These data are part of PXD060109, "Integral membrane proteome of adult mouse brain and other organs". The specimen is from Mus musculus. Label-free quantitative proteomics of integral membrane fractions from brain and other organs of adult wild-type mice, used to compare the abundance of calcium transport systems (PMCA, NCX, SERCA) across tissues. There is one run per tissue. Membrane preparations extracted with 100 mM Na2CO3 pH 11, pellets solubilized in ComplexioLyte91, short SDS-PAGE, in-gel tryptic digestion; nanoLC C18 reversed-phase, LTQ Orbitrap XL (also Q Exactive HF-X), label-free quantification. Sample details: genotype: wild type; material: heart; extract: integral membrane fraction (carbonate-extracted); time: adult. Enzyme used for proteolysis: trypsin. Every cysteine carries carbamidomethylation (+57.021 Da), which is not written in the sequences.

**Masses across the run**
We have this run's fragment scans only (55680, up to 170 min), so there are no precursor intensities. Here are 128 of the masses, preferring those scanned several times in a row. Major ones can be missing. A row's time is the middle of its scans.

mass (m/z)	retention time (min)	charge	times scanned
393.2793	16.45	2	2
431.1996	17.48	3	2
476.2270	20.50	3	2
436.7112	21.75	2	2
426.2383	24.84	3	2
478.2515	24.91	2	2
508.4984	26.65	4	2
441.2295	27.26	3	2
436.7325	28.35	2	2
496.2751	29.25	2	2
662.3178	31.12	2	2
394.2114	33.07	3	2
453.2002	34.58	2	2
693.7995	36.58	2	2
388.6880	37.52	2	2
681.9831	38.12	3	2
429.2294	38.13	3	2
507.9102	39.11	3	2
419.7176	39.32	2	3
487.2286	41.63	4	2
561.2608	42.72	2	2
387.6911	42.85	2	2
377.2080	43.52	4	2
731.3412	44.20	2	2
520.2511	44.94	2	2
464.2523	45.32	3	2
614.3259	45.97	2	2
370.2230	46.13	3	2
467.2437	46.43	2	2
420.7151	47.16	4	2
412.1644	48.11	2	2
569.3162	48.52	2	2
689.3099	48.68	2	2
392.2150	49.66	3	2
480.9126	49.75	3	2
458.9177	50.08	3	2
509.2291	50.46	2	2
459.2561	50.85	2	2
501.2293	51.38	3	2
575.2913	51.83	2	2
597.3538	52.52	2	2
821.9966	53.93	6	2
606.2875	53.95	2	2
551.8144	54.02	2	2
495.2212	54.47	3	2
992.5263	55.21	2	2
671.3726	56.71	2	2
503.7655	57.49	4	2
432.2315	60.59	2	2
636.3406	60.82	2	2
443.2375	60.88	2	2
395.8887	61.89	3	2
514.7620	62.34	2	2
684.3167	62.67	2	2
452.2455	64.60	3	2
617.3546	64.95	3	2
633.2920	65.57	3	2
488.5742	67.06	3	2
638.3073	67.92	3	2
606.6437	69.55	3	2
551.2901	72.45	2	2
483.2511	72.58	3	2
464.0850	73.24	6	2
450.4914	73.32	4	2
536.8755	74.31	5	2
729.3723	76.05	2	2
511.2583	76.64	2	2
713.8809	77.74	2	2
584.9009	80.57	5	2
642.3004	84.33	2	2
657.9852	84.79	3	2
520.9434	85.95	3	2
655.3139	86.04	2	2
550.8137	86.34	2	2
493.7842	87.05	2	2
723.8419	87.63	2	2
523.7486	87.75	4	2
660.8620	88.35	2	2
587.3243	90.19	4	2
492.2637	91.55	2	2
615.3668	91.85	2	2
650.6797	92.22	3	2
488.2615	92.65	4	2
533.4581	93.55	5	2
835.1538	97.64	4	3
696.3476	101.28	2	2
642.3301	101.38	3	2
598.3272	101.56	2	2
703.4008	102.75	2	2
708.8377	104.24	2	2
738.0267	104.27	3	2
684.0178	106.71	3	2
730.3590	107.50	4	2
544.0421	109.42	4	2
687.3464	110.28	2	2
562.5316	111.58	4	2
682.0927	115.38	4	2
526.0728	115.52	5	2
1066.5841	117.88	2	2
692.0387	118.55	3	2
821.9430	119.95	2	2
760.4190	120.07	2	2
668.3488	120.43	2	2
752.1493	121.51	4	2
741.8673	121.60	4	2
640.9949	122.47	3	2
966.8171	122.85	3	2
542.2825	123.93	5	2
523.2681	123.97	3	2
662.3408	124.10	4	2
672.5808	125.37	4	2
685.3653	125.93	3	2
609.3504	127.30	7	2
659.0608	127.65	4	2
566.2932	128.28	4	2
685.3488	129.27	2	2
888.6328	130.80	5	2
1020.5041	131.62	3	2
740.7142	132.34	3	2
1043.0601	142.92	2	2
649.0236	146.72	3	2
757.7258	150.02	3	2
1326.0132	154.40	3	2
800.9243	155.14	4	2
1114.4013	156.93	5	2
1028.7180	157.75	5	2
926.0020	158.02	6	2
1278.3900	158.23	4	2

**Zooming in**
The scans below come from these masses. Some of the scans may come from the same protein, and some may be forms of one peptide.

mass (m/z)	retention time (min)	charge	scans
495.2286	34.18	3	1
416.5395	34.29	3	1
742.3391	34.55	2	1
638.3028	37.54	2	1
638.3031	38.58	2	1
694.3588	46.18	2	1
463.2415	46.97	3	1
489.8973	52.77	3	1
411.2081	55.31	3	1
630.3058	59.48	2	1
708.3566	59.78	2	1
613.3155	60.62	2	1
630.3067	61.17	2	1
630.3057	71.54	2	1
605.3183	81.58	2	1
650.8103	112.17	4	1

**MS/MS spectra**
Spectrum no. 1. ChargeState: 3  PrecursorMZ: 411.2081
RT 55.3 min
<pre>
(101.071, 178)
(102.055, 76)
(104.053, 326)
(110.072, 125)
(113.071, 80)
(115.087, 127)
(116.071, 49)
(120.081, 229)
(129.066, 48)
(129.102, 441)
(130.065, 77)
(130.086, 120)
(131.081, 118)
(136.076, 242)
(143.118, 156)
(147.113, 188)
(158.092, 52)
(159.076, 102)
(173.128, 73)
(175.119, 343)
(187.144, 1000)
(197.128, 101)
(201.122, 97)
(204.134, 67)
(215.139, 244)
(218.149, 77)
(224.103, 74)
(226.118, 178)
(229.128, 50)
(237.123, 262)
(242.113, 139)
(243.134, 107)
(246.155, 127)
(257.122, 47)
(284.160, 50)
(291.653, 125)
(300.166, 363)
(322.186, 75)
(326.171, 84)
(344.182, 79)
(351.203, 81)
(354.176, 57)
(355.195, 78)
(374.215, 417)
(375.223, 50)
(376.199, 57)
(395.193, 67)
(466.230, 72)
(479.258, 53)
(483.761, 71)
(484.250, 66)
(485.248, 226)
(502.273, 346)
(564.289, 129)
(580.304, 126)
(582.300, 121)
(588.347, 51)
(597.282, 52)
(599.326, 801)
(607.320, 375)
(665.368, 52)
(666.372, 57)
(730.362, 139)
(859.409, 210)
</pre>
What each peak is:
599.326 → y(5)
374.215 → y(3)
300.166 → y(5)(2+)
502.273 → y(4)
175.119 → y(1)
104.053 → M immonium
485.248 → y(4)-NH3
859.409 → y(7)
101.071 → Q immonium
730.362 → y(6)
242.113 → b(3)-H2O
246.155 → y(2)
291.653 → y(5)-NH3(2+)
582.300 → y(5)-NH3
131.081 → a(2)
159.076 → b(2)
326.171 → TIE-H2O internal
344.182 → TIE internal
355.195 → b(4)-H2O
102.055 → E immonium
354.176 → PQQ internal
158.092 → y(1)-NH3
229.128 → y(2)-NH3
Proposed peptides:
1. ASTIEMPQQAR	0.99
From: Phospholamban (Pln, P61014)

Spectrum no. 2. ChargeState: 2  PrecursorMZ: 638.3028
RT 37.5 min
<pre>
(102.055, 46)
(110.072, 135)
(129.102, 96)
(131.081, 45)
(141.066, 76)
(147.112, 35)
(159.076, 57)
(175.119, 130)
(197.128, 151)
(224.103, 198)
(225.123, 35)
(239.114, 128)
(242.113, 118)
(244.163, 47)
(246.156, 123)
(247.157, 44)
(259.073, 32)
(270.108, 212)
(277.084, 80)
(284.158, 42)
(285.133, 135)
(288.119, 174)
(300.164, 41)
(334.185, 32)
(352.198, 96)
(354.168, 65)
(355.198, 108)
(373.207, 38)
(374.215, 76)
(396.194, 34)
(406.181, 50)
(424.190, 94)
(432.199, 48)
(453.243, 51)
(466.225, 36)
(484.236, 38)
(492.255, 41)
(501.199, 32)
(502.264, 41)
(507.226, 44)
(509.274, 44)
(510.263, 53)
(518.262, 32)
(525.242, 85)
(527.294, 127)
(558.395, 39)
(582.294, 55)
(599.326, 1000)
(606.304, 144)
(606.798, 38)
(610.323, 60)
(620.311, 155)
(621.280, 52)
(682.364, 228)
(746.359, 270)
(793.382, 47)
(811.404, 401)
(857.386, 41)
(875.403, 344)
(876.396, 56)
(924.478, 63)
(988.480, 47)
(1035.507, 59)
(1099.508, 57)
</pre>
Compared with scan 1, the neutral mass is about 43.99 Da heavier. The peaks in common include that scan's b(2), y(1), y(2), y(3), y(5) and y(5)(2+).
What each peak is:
599.326 → y(5)
811.404 → y(7)-CH4SO
875.403 → y(7)
746.359 → y(6)
682.364 → y(6)-CH4SO
270.108 → b(3)-H2O
288.119 → b(3)
606.304 → precursor-CH4SO(2+)
175.119 → y(1)
246.156 → y(2)
277.084 → EM(ox) internal
374.215 → y(3)
141.066 → b(2)-H2O
1099.508 → y(9)-H2O
159.076 → b(2)
582.294 → y(5)-NH3
988.480 → y(8)
102.055 → E immonium
131.081 → a(2)
300.164 → y(5)(2+)
857.386 → y(7)-H2O
259.073 → EM(ox)-H2O internal
Proposed peptides:
1. AST(fo)IEM(ox)PQQAR	0.85
From: Phospholamban (Pln, P61014)

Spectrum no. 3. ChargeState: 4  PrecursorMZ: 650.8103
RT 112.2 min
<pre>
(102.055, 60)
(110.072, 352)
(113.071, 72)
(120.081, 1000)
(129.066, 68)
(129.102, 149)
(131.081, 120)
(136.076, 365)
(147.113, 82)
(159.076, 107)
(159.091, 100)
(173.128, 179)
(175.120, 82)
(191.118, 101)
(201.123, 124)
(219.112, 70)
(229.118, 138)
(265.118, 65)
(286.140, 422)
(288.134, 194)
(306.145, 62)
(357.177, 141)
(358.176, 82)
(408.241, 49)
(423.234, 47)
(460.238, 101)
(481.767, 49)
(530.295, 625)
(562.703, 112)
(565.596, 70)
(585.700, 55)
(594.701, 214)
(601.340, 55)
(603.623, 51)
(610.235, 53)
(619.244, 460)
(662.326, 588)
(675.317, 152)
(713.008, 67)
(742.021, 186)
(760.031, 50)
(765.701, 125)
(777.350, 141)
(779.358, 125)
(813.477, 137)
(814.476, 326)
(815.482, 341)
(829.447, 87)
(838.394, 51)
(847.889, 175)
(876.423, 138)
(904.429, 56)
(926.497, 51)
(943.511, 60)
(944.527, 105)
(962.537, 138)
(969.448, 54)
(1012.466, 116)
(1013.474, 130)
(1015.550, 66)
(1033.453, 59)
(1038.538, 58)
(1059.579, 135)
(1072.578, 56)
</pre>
What each peak is:
120.081 → F immonium
662.326 → y(5)
110.072 → H immonium
288.134 → b(3)-H2O
742.021 → y(18)(3+)
173.128 → SL-CO internal
847.889 → y(13)(2+)
675.317 → y(16)(3+)
777.350 → y(6)
876.423 → y(7)
1013.474 → y(8)
779.358 → y(12)(2+)
765.701 → y(19)(3+)
201.123 → SL internal
131.081 → a(2)
1012.466 → y(16)(2+)
159.076 → b(2)
191.118 → FA-CO internal
175.120 → y(1)
219.112 → FA internal
565.596 → y(13)(3+)
713.008 → y(17)(3+)
306.145 → b(3)
102.055 → E immonium
904.429 → y(14)(2+)
Proposed peptides:
1. GTFASLSELHCDRLHVDPENFR	0.99
From: a variant or close relative of Hemoglobin subunit beta-1 (Hbb-b1, P02088)

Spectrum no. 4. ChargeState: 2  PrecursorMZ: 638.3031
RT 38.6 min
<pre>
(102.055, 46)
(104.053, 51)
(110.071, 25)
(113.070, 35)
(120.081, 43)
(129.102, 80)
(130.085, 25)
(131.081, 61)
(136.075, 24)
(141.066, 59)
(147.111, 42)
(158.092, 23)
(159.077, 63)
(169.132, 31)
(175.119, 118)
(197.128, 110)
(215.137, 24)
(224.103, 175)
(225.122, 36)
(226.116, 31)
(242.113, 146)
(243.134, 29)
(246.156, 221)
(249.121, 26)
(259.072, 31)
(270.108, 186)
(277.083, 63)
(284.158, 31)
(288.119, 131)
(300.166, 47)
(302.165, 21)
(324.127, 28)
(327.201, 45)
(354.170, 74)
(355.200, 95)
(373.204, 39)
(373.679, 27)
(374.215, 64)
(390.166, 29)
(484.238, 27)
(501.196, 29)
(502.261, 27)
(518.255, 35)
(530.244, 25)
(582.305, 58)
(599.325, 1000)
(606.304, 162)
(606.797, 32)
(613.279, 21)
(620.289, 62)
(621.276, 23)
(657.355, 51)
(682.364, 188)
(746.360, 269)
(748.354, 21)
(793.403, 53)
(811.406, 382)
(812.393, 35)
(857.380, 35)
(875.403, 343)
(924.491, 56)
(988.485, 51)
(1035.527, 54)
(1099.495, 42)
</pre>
The same precursor as scan 2. Recurring here: scan 2's y(1), y(2), y(3), y(5), y(5)(2+), y(6), y(7) and y(8).
What each peak is:
599.325 → y(5)
811.406 → y(7)-CH4SO
875.403 → y(7)
746.360 → y(6)
246.156 → y(2)
682.364 → y(6)-CH4SO
270.108 → b(3)-H2O
606.304 → precursor-CH4SO(2+)
288.119 → b(3)
175.119 → y(1)
374.215 → y(3)
159.077 → b(2)
277.083 → EM(ox) internal
131.081 → a(2)
141.066 → b(2)-H2O
582.305 → y(5)-NH3
924.491 → y(8)-CH4SO
104.053 → M immonium
988.485 → y(8)
300.166 → y(5)(2+)
102.055 → E immonium
225.122 → T(fo)I-H2O internal
226.116 → PQ internal
259.072 → EM(ox)-H2O internal
390.166 → IEM(ox) internal
243.134 → T(fo)I internal
373.679 → y(6)(2+)
530.244 → b(5)
215.137 → T(fo)I-CO internal
158.092 → y(1)-NH3
613.279 → b(6)-CH4SO
Proposed peptides:
1. AST(fo)IEM(ox)PQQAR	0.85
From: Phospholamban (Pln, P61014)

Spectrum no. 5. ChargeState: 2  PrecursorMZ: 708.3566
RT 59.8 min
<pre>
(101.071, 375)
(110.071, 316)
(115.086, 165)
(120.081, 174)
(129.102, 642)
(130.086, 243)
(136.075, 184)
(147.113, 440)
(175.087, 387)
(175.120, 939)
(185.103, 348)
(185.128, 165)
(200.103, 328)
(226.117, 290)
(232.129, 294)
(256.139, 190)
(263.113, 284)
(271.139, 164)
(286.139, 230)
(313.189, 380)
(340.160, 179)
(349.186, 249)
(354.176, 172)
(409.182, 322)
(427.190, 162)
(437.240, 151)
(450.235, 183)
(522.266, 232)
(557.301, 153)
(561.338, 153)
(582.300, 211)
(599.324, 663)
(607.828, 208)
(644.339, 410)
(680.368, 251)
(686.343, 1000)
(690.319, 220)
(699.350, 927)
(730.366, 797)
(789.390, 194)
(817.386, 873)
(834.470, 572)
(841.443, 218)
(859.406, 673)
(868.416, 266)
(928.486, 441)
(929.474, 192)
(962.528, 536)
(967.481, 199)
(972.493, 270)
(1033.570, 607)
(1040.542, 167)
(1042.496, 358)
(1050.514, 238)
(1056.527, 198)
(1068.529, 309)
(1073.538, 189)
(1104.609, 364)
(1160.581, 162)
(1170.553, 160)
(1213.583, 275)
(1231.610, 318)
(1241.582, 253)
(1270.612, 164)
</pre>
Against scan 1, the neutral mass is about 184.10 Da heavier. The peaks in common include that scan's y(1), y(5), y(6) and y(7).
What each peak is:
686.343 → b(6)
175.120 → y(1)
699.350 → precursor-H2O(2+)
817.386 → b(7)
730.366 → y(6)
859.406 → y(7)
599.324 → y(5)
101.071 → Q immonium
1042.496 → b(9)
185.103 → b(1)
200.103 → QA internal
1231.610 → y(11)
226.117 → PQ internal
1213.583 → y(11)-H2O
972.493 → y(8)
1241.582 → b(11)
582.300 → y(5)-NH3
1056.527 → y(9)-NH3
789.390 → a(7)
256.139 → b(2)
1073.538 → y(9)
354.176 → PQQ internal
427.190 → b(4)-NH3
1160.581 → y(10)
1170.553 → b(10)
557.301 → b(5)
Proposed peptides:
1. (fo)-RASTIEMPQQAR	0.85
From: Phospholamban (Pln, P61014)

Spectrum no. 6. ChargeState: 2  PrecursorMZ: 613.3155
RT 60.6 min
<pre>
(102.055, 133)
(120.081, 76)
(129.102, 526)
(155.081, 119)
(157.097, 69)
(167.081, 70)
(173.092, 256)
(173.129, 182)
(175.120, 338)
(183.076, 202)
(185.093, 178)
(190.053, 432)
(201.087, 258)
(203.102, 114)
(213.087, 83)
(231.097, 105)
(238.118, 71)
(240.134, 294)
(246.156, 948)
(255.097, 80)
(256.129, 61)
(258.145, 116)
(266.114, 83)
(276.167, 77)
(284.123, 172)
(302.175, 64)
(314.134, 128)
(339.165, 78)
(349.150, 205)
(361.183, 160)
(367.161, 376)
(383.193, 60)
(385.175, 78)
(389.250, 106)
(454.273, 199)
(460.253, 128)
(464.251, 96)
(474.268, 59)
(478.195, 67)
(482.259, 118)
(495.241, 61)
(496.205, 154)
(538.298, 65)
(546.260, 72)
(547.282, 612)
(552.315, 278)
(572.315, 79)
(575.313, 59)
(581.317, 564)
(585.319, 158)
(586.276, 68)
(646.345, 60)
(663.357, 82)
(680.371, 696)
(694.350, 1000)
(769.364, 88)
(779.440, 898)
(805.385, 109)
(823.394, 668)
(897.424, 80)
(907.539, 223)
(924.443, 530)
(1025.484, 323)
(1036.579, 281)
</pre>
What each peak is:
779.440 → y(6)
680.371 → y(5)
581.317 → precursor-CH4SO(2+)
190.053 → b(1)
175.120 → y(1)
1036.579 → y(8)
552.315 → y(4)
907.539 → y(7)
454.273 → y(7)(2+)
102.055 → E immonium
482.259 → b(4)-CH4SO
389.250 → y(3)
255.097 → b(2)-CH4SO
276.167 → y(2)
546.260 → b(4)
383.193 → b(3)-CH4SO
Proposed peptides:
1. (ac)-M(ox)EKVQYLTR	0.99
From: Phospholamban (Pln, P61014)

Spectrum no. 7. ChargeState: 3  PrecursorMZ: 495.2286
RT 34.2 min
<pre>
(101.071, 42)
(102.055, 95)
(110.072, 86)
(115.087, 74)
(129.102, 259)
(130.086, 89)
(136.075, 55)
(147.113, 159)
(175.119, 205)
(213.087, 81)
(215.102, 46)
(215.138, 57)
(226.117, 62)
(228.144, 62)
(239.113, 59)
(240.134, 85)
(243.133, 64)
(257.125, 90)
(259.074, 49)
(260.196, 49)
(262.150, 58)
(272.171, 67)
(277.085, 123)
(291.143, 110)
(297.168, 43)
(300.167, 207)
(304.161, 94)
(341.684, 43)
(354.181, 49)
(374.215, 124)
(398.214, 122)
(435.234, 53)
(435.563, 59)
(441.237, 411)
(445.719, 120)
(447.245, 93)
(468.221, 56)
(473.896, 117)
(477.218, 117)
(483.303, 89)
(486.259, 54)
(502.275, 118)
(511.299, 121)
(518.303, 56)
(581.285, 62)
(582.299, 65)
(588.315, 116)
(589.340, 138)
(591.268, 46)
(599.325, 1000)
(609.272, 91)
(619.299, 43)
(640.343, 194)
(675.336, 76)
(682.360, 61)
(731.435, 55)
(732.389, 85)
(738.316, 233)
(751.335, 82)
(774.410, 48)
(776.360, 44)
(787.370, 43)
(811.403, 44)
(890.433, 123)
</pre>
Against scan 4, the neutral mass is about 208.07 Da heavier. Recurring here: scan 4's y(1), y(3), y(5) and y(5)(2+). Moved by the same mass: that scan's b(5) to 738.316 (b(6) here).
What each peak is:
599.325 → y(5)
738.316 → b(6)
300.167 → y(5)(2+)
175.119 → y(1)
640.343 → b(6)-H3PO4
374.215 → y(3)
398.214 → b(4)-H3PO4
511.299 → b(5)-H3PO4
502.275 → y(4)
473.896 → precursor-CH4SO(3+)
102.055 → E immonium
609.272 → b(5)
582.299 → y(5)-NH3
228.144 → b(2)
682.360 → y(6)-CH4SO
591.268 → b(5)-H2O
811.403 → y(7)-CH4SO
297.168 → b(3)-H3PO4
787.370 → b(7)-H3PO4
101.071 → Q immonium
Proposed peptides:
1. RAS(ph)TIEM(ox)PQQAR	0.95
2. RAST(ph)IEM(ox)PQQAR	0.05
From: Phospholamban (Pln, P61014)

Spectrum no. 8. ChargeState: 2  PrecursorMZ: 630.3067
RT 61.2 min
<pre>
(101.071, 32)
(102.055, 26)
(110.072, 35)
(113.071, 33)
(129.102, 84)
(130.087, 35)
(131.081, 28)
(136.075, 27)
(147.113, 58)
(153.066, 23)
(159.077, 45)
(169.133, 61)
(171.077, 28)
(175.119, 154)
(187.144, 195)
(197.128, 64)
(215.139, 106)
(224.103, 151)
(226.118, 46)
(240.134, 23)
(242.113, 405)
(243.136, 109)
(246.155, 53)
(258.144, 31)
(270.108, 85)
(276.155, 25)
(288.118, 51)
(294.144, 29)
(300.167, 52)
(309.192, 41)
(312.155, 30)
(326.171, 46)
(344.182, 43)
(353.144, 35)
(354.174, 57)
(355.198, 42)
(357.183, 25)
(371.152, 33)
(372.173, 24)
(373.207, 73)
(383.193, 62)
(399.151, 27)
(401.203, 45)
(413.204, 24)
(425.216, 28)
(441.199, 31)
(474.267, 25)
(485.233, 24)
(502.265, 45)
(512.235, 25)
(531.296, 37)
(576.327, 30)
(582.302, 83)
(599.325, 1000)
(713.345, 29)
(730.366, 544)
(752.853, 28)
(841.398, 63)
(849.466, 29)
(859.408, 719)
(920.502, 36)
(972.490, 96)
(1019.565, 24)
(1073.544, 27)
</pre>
What each peak is:
599.325 → y(5)
859.408 → y(7)
730.366 → y(6)
187.144 → TI-CO internal
175.119 → y(1)
243.136 → IE internal
215.139 → TI internal
972.490 → y(8)
270.108 → b(3)-H2O
582.302 → y(5)-NH3
373.207 → a(4)
197.128 → TI-H2O internal
841.398 → y(7)-H2O
383.193 → b(4)-H2O
354.174 → PQQ internal
246.155 → y(2)
300.167 → y(5)(2+)
288.118 → b(3)
326.171 → TIE-H2O internal
226.118 → PQ internal
401.203 → b(4)
159.077 → a(2)
344.182 → TIE internal
101.071 → Q immonium
713.345 → y(6)-NH3
425.216 → PQQA internal
1073.544 → y(9)
102.055 → E immonium
512.235 → b(5)-H2O
Proposed peptides:
1. (fo)-ASTIEMPQQAR	0.30
2. AS(fo)TIEMPQQAR	0.30
3. AST(fo)IEMPQQAR	0.25
From: Phospholamban (Pln, P61014)

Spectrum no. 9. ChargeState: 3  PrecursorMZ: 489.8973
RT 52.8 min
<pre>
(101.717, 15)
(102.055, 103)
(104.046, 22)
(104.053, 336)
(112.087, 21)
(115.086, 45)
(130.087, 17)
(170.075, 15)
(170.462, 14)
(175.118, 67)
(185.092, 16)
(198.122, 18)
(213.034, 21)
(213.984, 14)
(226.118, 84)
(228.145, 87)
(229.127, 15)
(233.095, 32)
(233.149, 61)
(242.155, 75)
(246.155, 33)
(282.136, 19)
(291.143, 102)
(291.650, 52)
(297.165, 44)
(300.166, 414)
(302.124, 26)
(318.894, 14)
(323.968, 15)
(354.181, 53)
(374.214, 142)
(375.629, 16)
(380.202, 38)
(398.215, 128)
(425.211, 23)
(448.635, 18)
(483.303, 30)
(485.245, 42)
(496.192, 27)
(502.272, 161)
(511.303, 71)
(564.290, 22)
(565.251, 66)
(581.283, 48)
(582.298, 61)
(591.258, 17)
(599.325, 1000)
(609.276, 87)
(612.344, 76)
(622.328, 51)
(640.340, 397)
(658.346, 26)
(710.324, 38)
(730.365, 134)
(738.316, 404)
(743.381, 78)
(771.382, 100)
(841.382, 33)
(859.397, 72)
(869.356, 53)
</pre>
Relative to scan 7, the neutral mass is about 15.99 Da lighter. The peaks in common include that scan's b(2), b(5), b(6), y(1), y(3), y(4), y(5) and y(5)(2+).
What each peak is:
599.325 → y(5)
300.166 → y(5)(2+)
738.316 → b(6)
640.340 → b(6)-H3PO4
104.053 → M immonium
502.272 → y(4)
374.214 → y(3)
730.365 → y(6)
398.215 → b(4)-H3PO4
102.055 → E immonium
771.382 → b(7)-H3PO4
609.276 → b(5)
228.145 → b(2)
226.118 → PQ internal
511.303 → b(5)-H3PO4
175.118 → y(1)
582.298 → y(5)-NH3
869.356 → b(7)
291.650 → y(5)-NH3(2+)
581.283 → a(5)
297.165 → b(3)-H3PO4
485.245 → y(4)-NH3
710.324 → a(6)
246.155 → y(2)
496.192 → b(4)
425.211 → PQQA internal
112.087 → R-NH3 immonium
198.122 → PQ-CO internal
591.258 → b(5)-H2O
229.127 → y(2)-NH3
Proposed peptides:
1. RAS(ph)TIEMPQQAR	0.95
From: Phospholamban (Pln, P61014)

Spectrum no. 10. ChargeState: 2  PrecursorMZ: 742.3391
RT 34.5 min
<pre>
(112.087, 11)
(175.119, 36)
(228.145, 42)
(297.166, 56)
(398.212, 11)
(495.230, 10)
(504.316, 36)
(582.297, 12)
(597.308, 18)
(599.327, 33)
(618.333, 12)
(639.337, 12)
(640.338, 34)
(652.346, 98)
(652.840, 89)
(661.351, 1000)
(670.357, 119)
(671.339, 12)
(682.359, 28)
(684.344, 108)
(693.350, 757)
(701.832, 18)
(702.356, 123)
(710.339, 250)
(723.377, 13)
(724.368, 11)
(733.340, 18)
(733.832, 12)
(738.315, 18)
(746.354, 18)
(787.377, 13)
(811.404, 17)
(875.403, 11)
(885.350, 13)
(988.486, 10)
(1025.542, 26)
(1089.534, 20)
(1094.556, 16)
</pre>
The same neutral mass as scan 7, at another charge and at about the same time. Recurring here: scan 7's b(2), b(6), y(1) and y(5).
What each peak is:
693.350 → precursor-H3PO4(2+)
710.339 → precursor-CH4SO(2+)
297.166 → b(3)-H3PO4
228.145 → b(2)
175.119 → y(1)
640.338 → b(6)-H3PO4
599.327 → y(5)
682.359 → y(6)-CH4SO
1025.542 → y(9)-CH4SO
1089.534 → y(9)
746.354 → y(6)
738.315 → b(6)
733.340 → precursor-H2O(2+)
811.404 → y(7)-CH4SO
787.377 → b(7)-H3PO4
885.350 → b(7)
733.832 → precursor-NH3(2+)
582.297 → y(5)-NH3
398.212 → b(4)-H3PO4
112.087 → R-NH3 immonium
875.403 → y(7)
988.486 → y(8)
Proposed peptides:
1. RAS(ph)TIEM(ox)PQQAR	0.98
From: Phospholamban (Pln, P61014)

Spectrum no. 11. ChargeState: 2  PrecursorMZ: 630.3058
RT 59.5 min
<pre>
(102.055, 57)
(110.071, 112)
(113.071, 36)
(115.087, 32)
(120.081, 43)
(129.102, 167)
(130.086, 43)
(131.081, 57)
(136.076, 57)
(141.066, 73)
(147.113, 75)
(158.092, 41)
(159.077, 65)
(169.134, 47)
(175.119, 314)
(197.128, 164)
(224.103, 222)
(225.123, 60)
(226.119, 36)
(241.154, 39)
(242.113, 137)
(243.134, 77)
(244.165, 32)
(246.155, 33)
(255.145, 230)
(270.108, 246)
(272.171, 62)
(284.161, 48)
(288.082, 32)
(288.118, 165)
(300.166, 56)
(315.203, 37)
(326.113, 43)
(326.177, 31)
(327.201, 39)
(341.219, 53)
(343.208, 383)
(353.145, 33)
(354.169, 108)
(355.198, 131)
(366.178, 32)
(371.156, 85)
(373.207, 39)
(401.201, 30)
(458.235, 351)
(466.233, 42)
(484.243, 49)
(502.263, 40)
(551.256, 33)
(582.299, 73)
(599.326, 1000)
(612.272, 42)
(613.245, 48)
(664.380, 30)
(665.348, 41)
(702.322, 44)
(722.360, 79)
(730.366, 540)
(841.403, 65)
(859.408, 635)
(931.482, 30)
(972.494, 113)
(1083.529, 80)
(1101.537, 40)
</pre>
Compared with scan 2, the neutral mass is about 15.99 Da lighter. Recurring here: scan 2's b(2), b(3), y(1), y(2), y(5) and y(5)(2+). Shifted by that mass: scan 2's y(6) to 730.366, y(7) to 859.408, y(8) to 972.494.
What each peak is:
599.326 → y(5)
859.408 → y(7)
730.366 → y(6)
175.119 → y(1)
270.108 → b(3)-H2O
288.118 → b(3)
972.494 → y(8)
1083.529 → y(9)-H2O
243.134 → T(fo)I internal
141.066 → b(2)-H2O
582.299 → y(5)-NH3
841.403 → y(7)-H2O
159.077 → b(2)
225.123 → T(fo)I-H2O internal
102.055 → E immonium
131.081 → a(2)
300.166 → y(5)(2+)
158.092 → y(1)-NH3
1101.537 → y(9)
373.207 → a(4)
226.119 → PQ internal
246.155 → y(2)
401.201 → b(4)
Proposed peptides:
1. AST(fo)IEMPQQAR	0.90
From: Phospholamban (Pln, P61014)

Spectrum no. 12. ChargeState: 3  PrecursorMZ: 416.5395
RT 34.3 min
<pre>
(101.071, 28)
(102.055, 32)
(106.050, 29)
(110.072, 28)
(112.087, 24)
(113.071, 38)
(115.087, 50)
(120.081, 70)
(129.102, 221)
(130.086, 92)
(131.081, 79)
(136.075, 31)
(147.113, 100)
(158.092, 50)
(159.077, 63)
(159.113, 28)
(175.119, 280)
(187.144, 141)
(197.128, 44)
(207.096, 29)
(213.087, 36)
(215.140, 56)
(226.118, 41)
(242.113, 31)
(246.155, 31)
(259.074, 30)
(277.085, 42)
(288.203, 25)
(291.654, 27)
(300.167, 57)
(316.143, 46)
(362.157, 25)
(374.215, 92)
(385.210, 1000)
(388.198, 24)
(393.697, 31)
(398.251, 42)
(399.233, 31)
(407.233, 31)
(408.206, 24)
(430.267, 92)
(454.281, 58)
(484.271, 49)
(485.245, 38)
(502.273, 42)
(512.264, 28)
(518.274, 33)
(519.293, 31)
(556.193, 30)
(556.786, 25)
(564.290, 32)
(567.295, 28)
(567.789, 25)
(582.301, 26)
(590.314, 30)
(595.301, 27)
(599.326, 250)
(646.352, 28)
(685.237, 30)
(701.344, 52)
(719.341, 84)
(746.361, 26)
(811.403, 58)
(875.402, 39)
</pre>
Against scan 1, the neutral mass is about 15.99 Da heavier. Shared peaks include that scan's b(2), y(1), y(2), y(3), y(4), y(5) and y(5)(2+). Moved by the same mass: that scan's y(6) to 746.361, y(7) to 875.402.
What each peak is:
175.119 → y(1)
599.326 → y(5)
374.215 → y(3)
131.081 → a(2)
159.077 → b(2)
811.403 → y(7)-CH4SO
300.167 → y(5)(2+)
158.092 → y(1)-NH3
502.273 → y(4)
875.402 → y(7)
485.245 → y(4)-NH3
102.055 → E immonium
242.113 → b(3)-H2O
246.155 → y(2)
101.071 → Q immonium
291.654 → y(5)-NH3(2+)
582.301 → y(5)-NH3
746.361 → y(6)
112.087 → R-NH3 immonium
Proposed peptides:
1. ASTIEM(ox)PQQAR	0.99
From: Phospholamban (Pln, P61014)

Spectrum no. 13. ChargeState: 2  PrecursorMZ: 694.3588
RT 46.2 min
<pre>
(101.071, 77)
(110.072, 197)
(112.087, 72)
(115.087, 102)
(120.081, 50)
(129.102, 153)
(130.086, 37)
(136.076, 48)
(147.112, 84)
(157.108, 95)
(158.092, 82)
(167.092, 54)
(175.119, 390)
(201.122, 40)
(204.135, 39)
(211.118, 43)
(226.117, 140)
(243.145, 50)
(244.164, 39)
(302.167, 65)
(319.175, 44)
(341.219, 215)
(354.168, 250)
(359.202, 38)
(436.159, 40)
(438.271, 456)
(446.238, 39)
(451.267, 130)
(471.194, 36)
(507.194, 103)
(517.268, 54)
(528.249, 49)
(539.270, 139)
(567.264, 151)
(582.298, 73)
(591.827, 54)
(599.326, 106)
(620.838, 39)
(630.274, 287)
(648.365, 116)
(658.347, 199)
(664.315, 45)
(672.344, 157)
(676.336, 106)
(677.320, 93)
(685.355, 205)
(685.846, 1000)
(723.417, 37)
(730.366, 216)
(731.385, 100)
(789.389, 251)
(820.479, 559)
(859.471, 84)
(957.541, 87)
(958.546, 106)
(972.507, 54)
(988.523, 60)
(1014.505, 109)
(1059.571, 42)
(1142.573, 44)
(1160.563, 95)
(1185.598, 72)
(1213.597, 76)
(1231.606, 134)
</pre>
Relative to scan 5, the neutral mass is about 28.00 Da lighter. Recurring here: that scan's y(1), y(5), y(6), y(8), y(10) and y(11). Shifted by that mass: that scan's b(6) to 658.347, b(7) to 789.389, b(9) to 1014.505, b(10) to 1142.573, b(11) to 1213.597.
What each peak is:
685.846 → precursor-NH3(2+)
175.119 → y(1)
789.389 → b(7)
730.366 → y(6)
685.355 → precursor-H2O(2+)
658.347 → b(6)
1231.606 → y(11)
1014.505 → b(9)
599.326 → y(5)
157.108 → y(1)-H2O
1160.563 → y(10)
158.092 → y(1)-NH3
101.071 → Q immonium
1213.597 → b(11)
582.298 → y(5)-NH3
1185.598 → a(11)
112.087 → R-NH3 immonium
972.507 → y(8)
1142.573 → b(10)
211.118 → b(2)-NH3
Proposed peptides:
1. RASTIEMPQQAR	0.99
From: Phospholamban (Pln, P61014)

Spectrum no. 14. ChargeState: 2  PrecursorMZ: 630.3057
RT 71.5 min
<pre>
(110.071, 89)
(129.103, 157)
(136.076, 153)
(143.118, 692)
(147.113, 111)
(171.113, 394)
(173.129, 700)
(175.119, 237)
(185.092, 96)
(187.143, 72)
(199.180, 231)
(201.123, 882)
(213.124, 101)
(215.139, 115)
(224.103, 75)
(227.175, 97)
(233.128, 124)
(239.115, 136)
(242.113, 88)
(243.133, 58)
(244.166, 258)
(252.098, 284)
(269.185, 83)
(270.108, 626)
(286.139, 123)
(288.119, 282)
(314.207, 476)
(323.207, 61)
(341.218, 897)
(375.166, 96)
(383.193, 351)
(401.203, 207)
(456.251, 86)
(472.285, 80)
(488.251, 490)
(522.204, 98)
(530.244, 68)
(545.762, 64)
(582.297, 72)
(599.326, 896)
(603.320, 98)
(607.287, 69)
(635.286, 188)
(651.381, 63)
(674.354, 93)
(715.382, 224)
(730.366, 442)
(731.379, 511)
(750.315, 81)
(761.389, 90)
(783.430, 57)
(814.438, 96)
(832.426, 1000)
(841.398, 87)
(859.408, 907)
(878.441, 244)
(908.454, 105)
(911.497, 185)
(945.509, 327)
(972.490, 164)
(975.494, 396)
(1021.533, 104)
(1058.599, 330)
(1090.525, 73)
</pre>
Same precursor as scan 11, but 12 min later. A modification may sit on another residue here, which would move the fragments between the two sites. Shared peaks include that scan's b(3), b(4), y(1), y(5), y(6), y(7) and y(8).
What each peak is:
859.408 → y(7)
599.326 → y(5)
270.108 → b(3)-H2O
730.366 → y(6)
383.193 → b(4)-H2O
288.119 → b(3)
175.119 → y(1)
401.203 → b(4)
972.490 → y(8)
841.398 → y(7)-H2O
582.297 → y(5)-NH3
530.244 → b(5)
Proposed peptides:
1. (fo)-ASTIEMPQQAR	0.75
2. AS(fo)TIEMPQQAR	0.10
3. AST(fo)IEMPQQAR	0.05
From: Phospholamban (Pln, P61014)

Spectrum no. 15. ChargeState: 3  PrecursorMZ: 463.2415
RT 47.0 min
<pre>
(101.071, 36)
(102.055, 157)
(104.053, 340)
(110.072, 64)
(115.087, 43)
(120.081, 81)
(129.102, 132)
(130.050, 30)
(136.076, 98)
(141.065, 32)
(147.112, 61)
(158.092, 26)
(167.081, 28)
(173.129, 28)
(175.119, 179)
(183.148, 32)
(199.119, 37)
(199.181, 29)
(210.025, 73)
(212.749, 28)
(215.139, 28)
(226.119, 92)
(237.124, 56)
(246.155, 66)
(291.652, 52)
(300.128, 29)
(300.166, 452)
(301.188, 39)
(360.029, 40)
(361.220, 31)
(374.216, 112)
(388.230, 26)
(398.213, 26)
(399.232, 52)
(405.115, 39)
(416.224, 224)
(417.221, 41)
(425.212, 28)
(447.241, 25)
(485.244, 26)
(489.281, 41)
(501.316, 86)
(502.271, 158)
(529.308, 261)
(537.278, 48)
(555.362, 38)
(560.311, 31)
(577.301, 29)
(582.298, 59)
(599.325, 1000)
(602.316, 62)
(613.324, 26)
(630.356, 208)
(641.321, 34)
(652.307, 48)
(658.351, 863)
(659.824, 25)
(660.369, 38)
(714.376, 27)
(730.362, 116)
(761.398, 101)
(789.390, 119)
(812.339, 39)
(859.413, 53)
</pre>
The same neutral mass as scan 13, in a different charge state. Shared peaks include that scan's b(6), b(7), y(1), y(5) and y(6).
What each peak is:
599.325 → y(5)
658.351 → b(6)
300.166 → y(5)(2+)
104.053 → M immonium
529.308 → b(5)
416.224 → b(4)
630.356 → a(6)
175.119 → y(1)
502.271 → y(4)
102.055 → E immonium
789.390 → b(7)
730.362 → y(6)
374.216 → y(3)
761.398 → a(7)
226.119 → PQ internal
501.316 → a(5)
246.155 → y(2)
582.298 → y(5)-NH3
859.413 → y(7)
291.652 → y(5)-NH3(2+)
537.278 → y(9)(2+)
101.071 → Q immonium
641.321 → b(6)-NH3
215.139 → TI internal
425.212 → PQQA internal
398.213 → b(4)-H2O
388.230 → a(4)
158.092 → b(3)(2+)
485.244 → y(4)-NH3
Proposed peptides:
1. RASTIEMPQQAR	0.99
From: Phospholamban (Pln, P61014)

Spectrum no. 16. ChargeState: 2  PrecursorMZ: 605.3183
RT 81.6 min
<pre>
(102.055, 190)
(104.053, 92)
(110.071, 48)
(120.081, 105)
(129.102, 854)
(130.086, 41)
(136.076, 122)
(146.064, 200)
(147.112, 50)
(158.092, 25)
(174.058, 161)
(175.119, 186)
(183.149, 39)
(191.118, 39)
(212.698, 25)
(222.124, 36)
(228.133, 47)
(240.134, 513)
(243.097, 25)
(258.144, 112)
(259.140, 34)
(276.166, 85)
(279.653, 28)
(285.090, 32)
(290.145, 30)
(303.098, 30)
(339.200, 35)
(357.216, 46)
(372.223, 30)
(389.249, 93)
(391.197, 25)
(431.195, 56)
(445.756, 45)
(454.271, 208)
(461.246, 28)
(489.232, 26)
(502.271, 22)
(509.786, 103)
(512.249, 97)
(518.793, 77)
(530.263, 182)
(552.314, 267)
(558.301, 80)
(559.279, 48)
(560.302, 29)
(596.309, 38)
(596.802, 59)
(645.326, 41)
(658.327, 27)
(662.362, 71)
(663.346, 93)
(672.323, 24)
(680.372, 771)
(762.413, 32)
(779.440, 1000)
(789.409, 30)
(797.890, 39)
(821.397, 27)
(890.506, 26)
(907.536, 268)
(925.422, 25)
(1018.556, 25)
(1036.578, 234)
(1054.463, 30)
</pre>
Relative to scan 6, the neutral mass is about 15.99 Da lighter. Recurring here: scan 6's y(2), y(3), y(4), y(5), y(6), y(7), y(7)(2+) and y(8). Moved by the same mass: scan 6's b(1) to 174.058, b(4) to 530.263.
What each peak is:
779.440 → y(6)
680.372 → y(5)
240.134 → EK-H2O internal
907.536 → y(7)
552.314 → y(4)
1036.578 → y(8)
454.271 → y(7)(2+)
146.064 → a(1)
102.055 → E immonium
175.119 → y(1)
530.263 → b(4)
174.058 → b(1)
136.076 → Y immonium
258.144 → EK internal
509.786 → y(8)-H2O(2+)
512.249 → b(4)-H2O
663.346 → y(5)-NH3
389.249 → y(3)
104.053 → M immonium
276.166 → y(2)
518.793 → y(8)(2+)
662.362 → y(5)-H2O
596.802 → precursor-NH3(2+)
431.195 → b(3)
228.133 → VQ internal
445.756 → y(7)-NH3(2+)
596.309 → precursor-H2O(2+)
259.140 → y(2)-NH3
285.090 → b(2)-H2O
762.413 → y(6)-NH3
303.098 → b(2)
372.223 → y(3)-NH3
658.327 → b(5)
890.506 → y(7)-NH3
391.197 → VQY internal
158.092 → y(1)-NH3
502.271 → a(4)
Proposed peptides:
1. (ac)-MEKVQYLTR	0.99
From: Phospholamban (Pln, P61014)

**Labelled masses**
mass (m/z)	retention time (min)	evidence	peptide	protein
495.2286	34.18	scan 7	RAS(ph)TIEM(ox)PQQAR (site uncertain)	Pln
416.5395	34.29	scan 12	ASTIEM(ox)PQQAR	Pln
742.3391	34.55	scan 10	RAS(ph)TIEM(ox)PQQAR	Pln
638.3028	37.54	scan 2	AST(fo)IEM(ox)PQQAR	Pln
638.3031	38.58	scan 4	AST(fo)IEM(ox)PQQAR	Pln
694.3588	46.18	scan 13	RASTIEMPQQAR	Pln
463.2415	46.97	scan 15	RASTIEMPQQAR	Pln
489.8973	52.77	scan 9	RAS(ph)TIEMPQQAR	Pln
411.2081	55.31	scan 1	ASTIEMPQQAR	Pln
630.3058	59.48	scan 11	AST(fo)IEMPQQAR	Pln
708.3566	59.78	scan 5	(fo)-RASTIEMPQQAR	Pln
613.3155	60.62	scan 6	(ac)-M(ox)EKVQYLTR	Pln
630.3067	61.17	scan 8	(fo)-ASTIEMPQQAR (site uncertain)	Pln
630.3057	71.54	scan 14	(fo)-ASTIEMPQQAR (site uncertain)	Pln
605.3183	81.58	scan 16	(ac)-MEKVQYLTR	Pln
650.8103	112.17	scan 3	GTFASLSELHCDRLHVDPENFR	a variant or close relative of Hbb-b1

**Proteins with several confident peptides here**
- Scans 1, 2, 4, 5, 6, 7, 8, 9, 10, 11, 12, 13, 14, 15 and 16: 3 peptides of Phospholamban (Pln, P61014). These scans cover residues 1-9 and 14-25 of its 52 residues.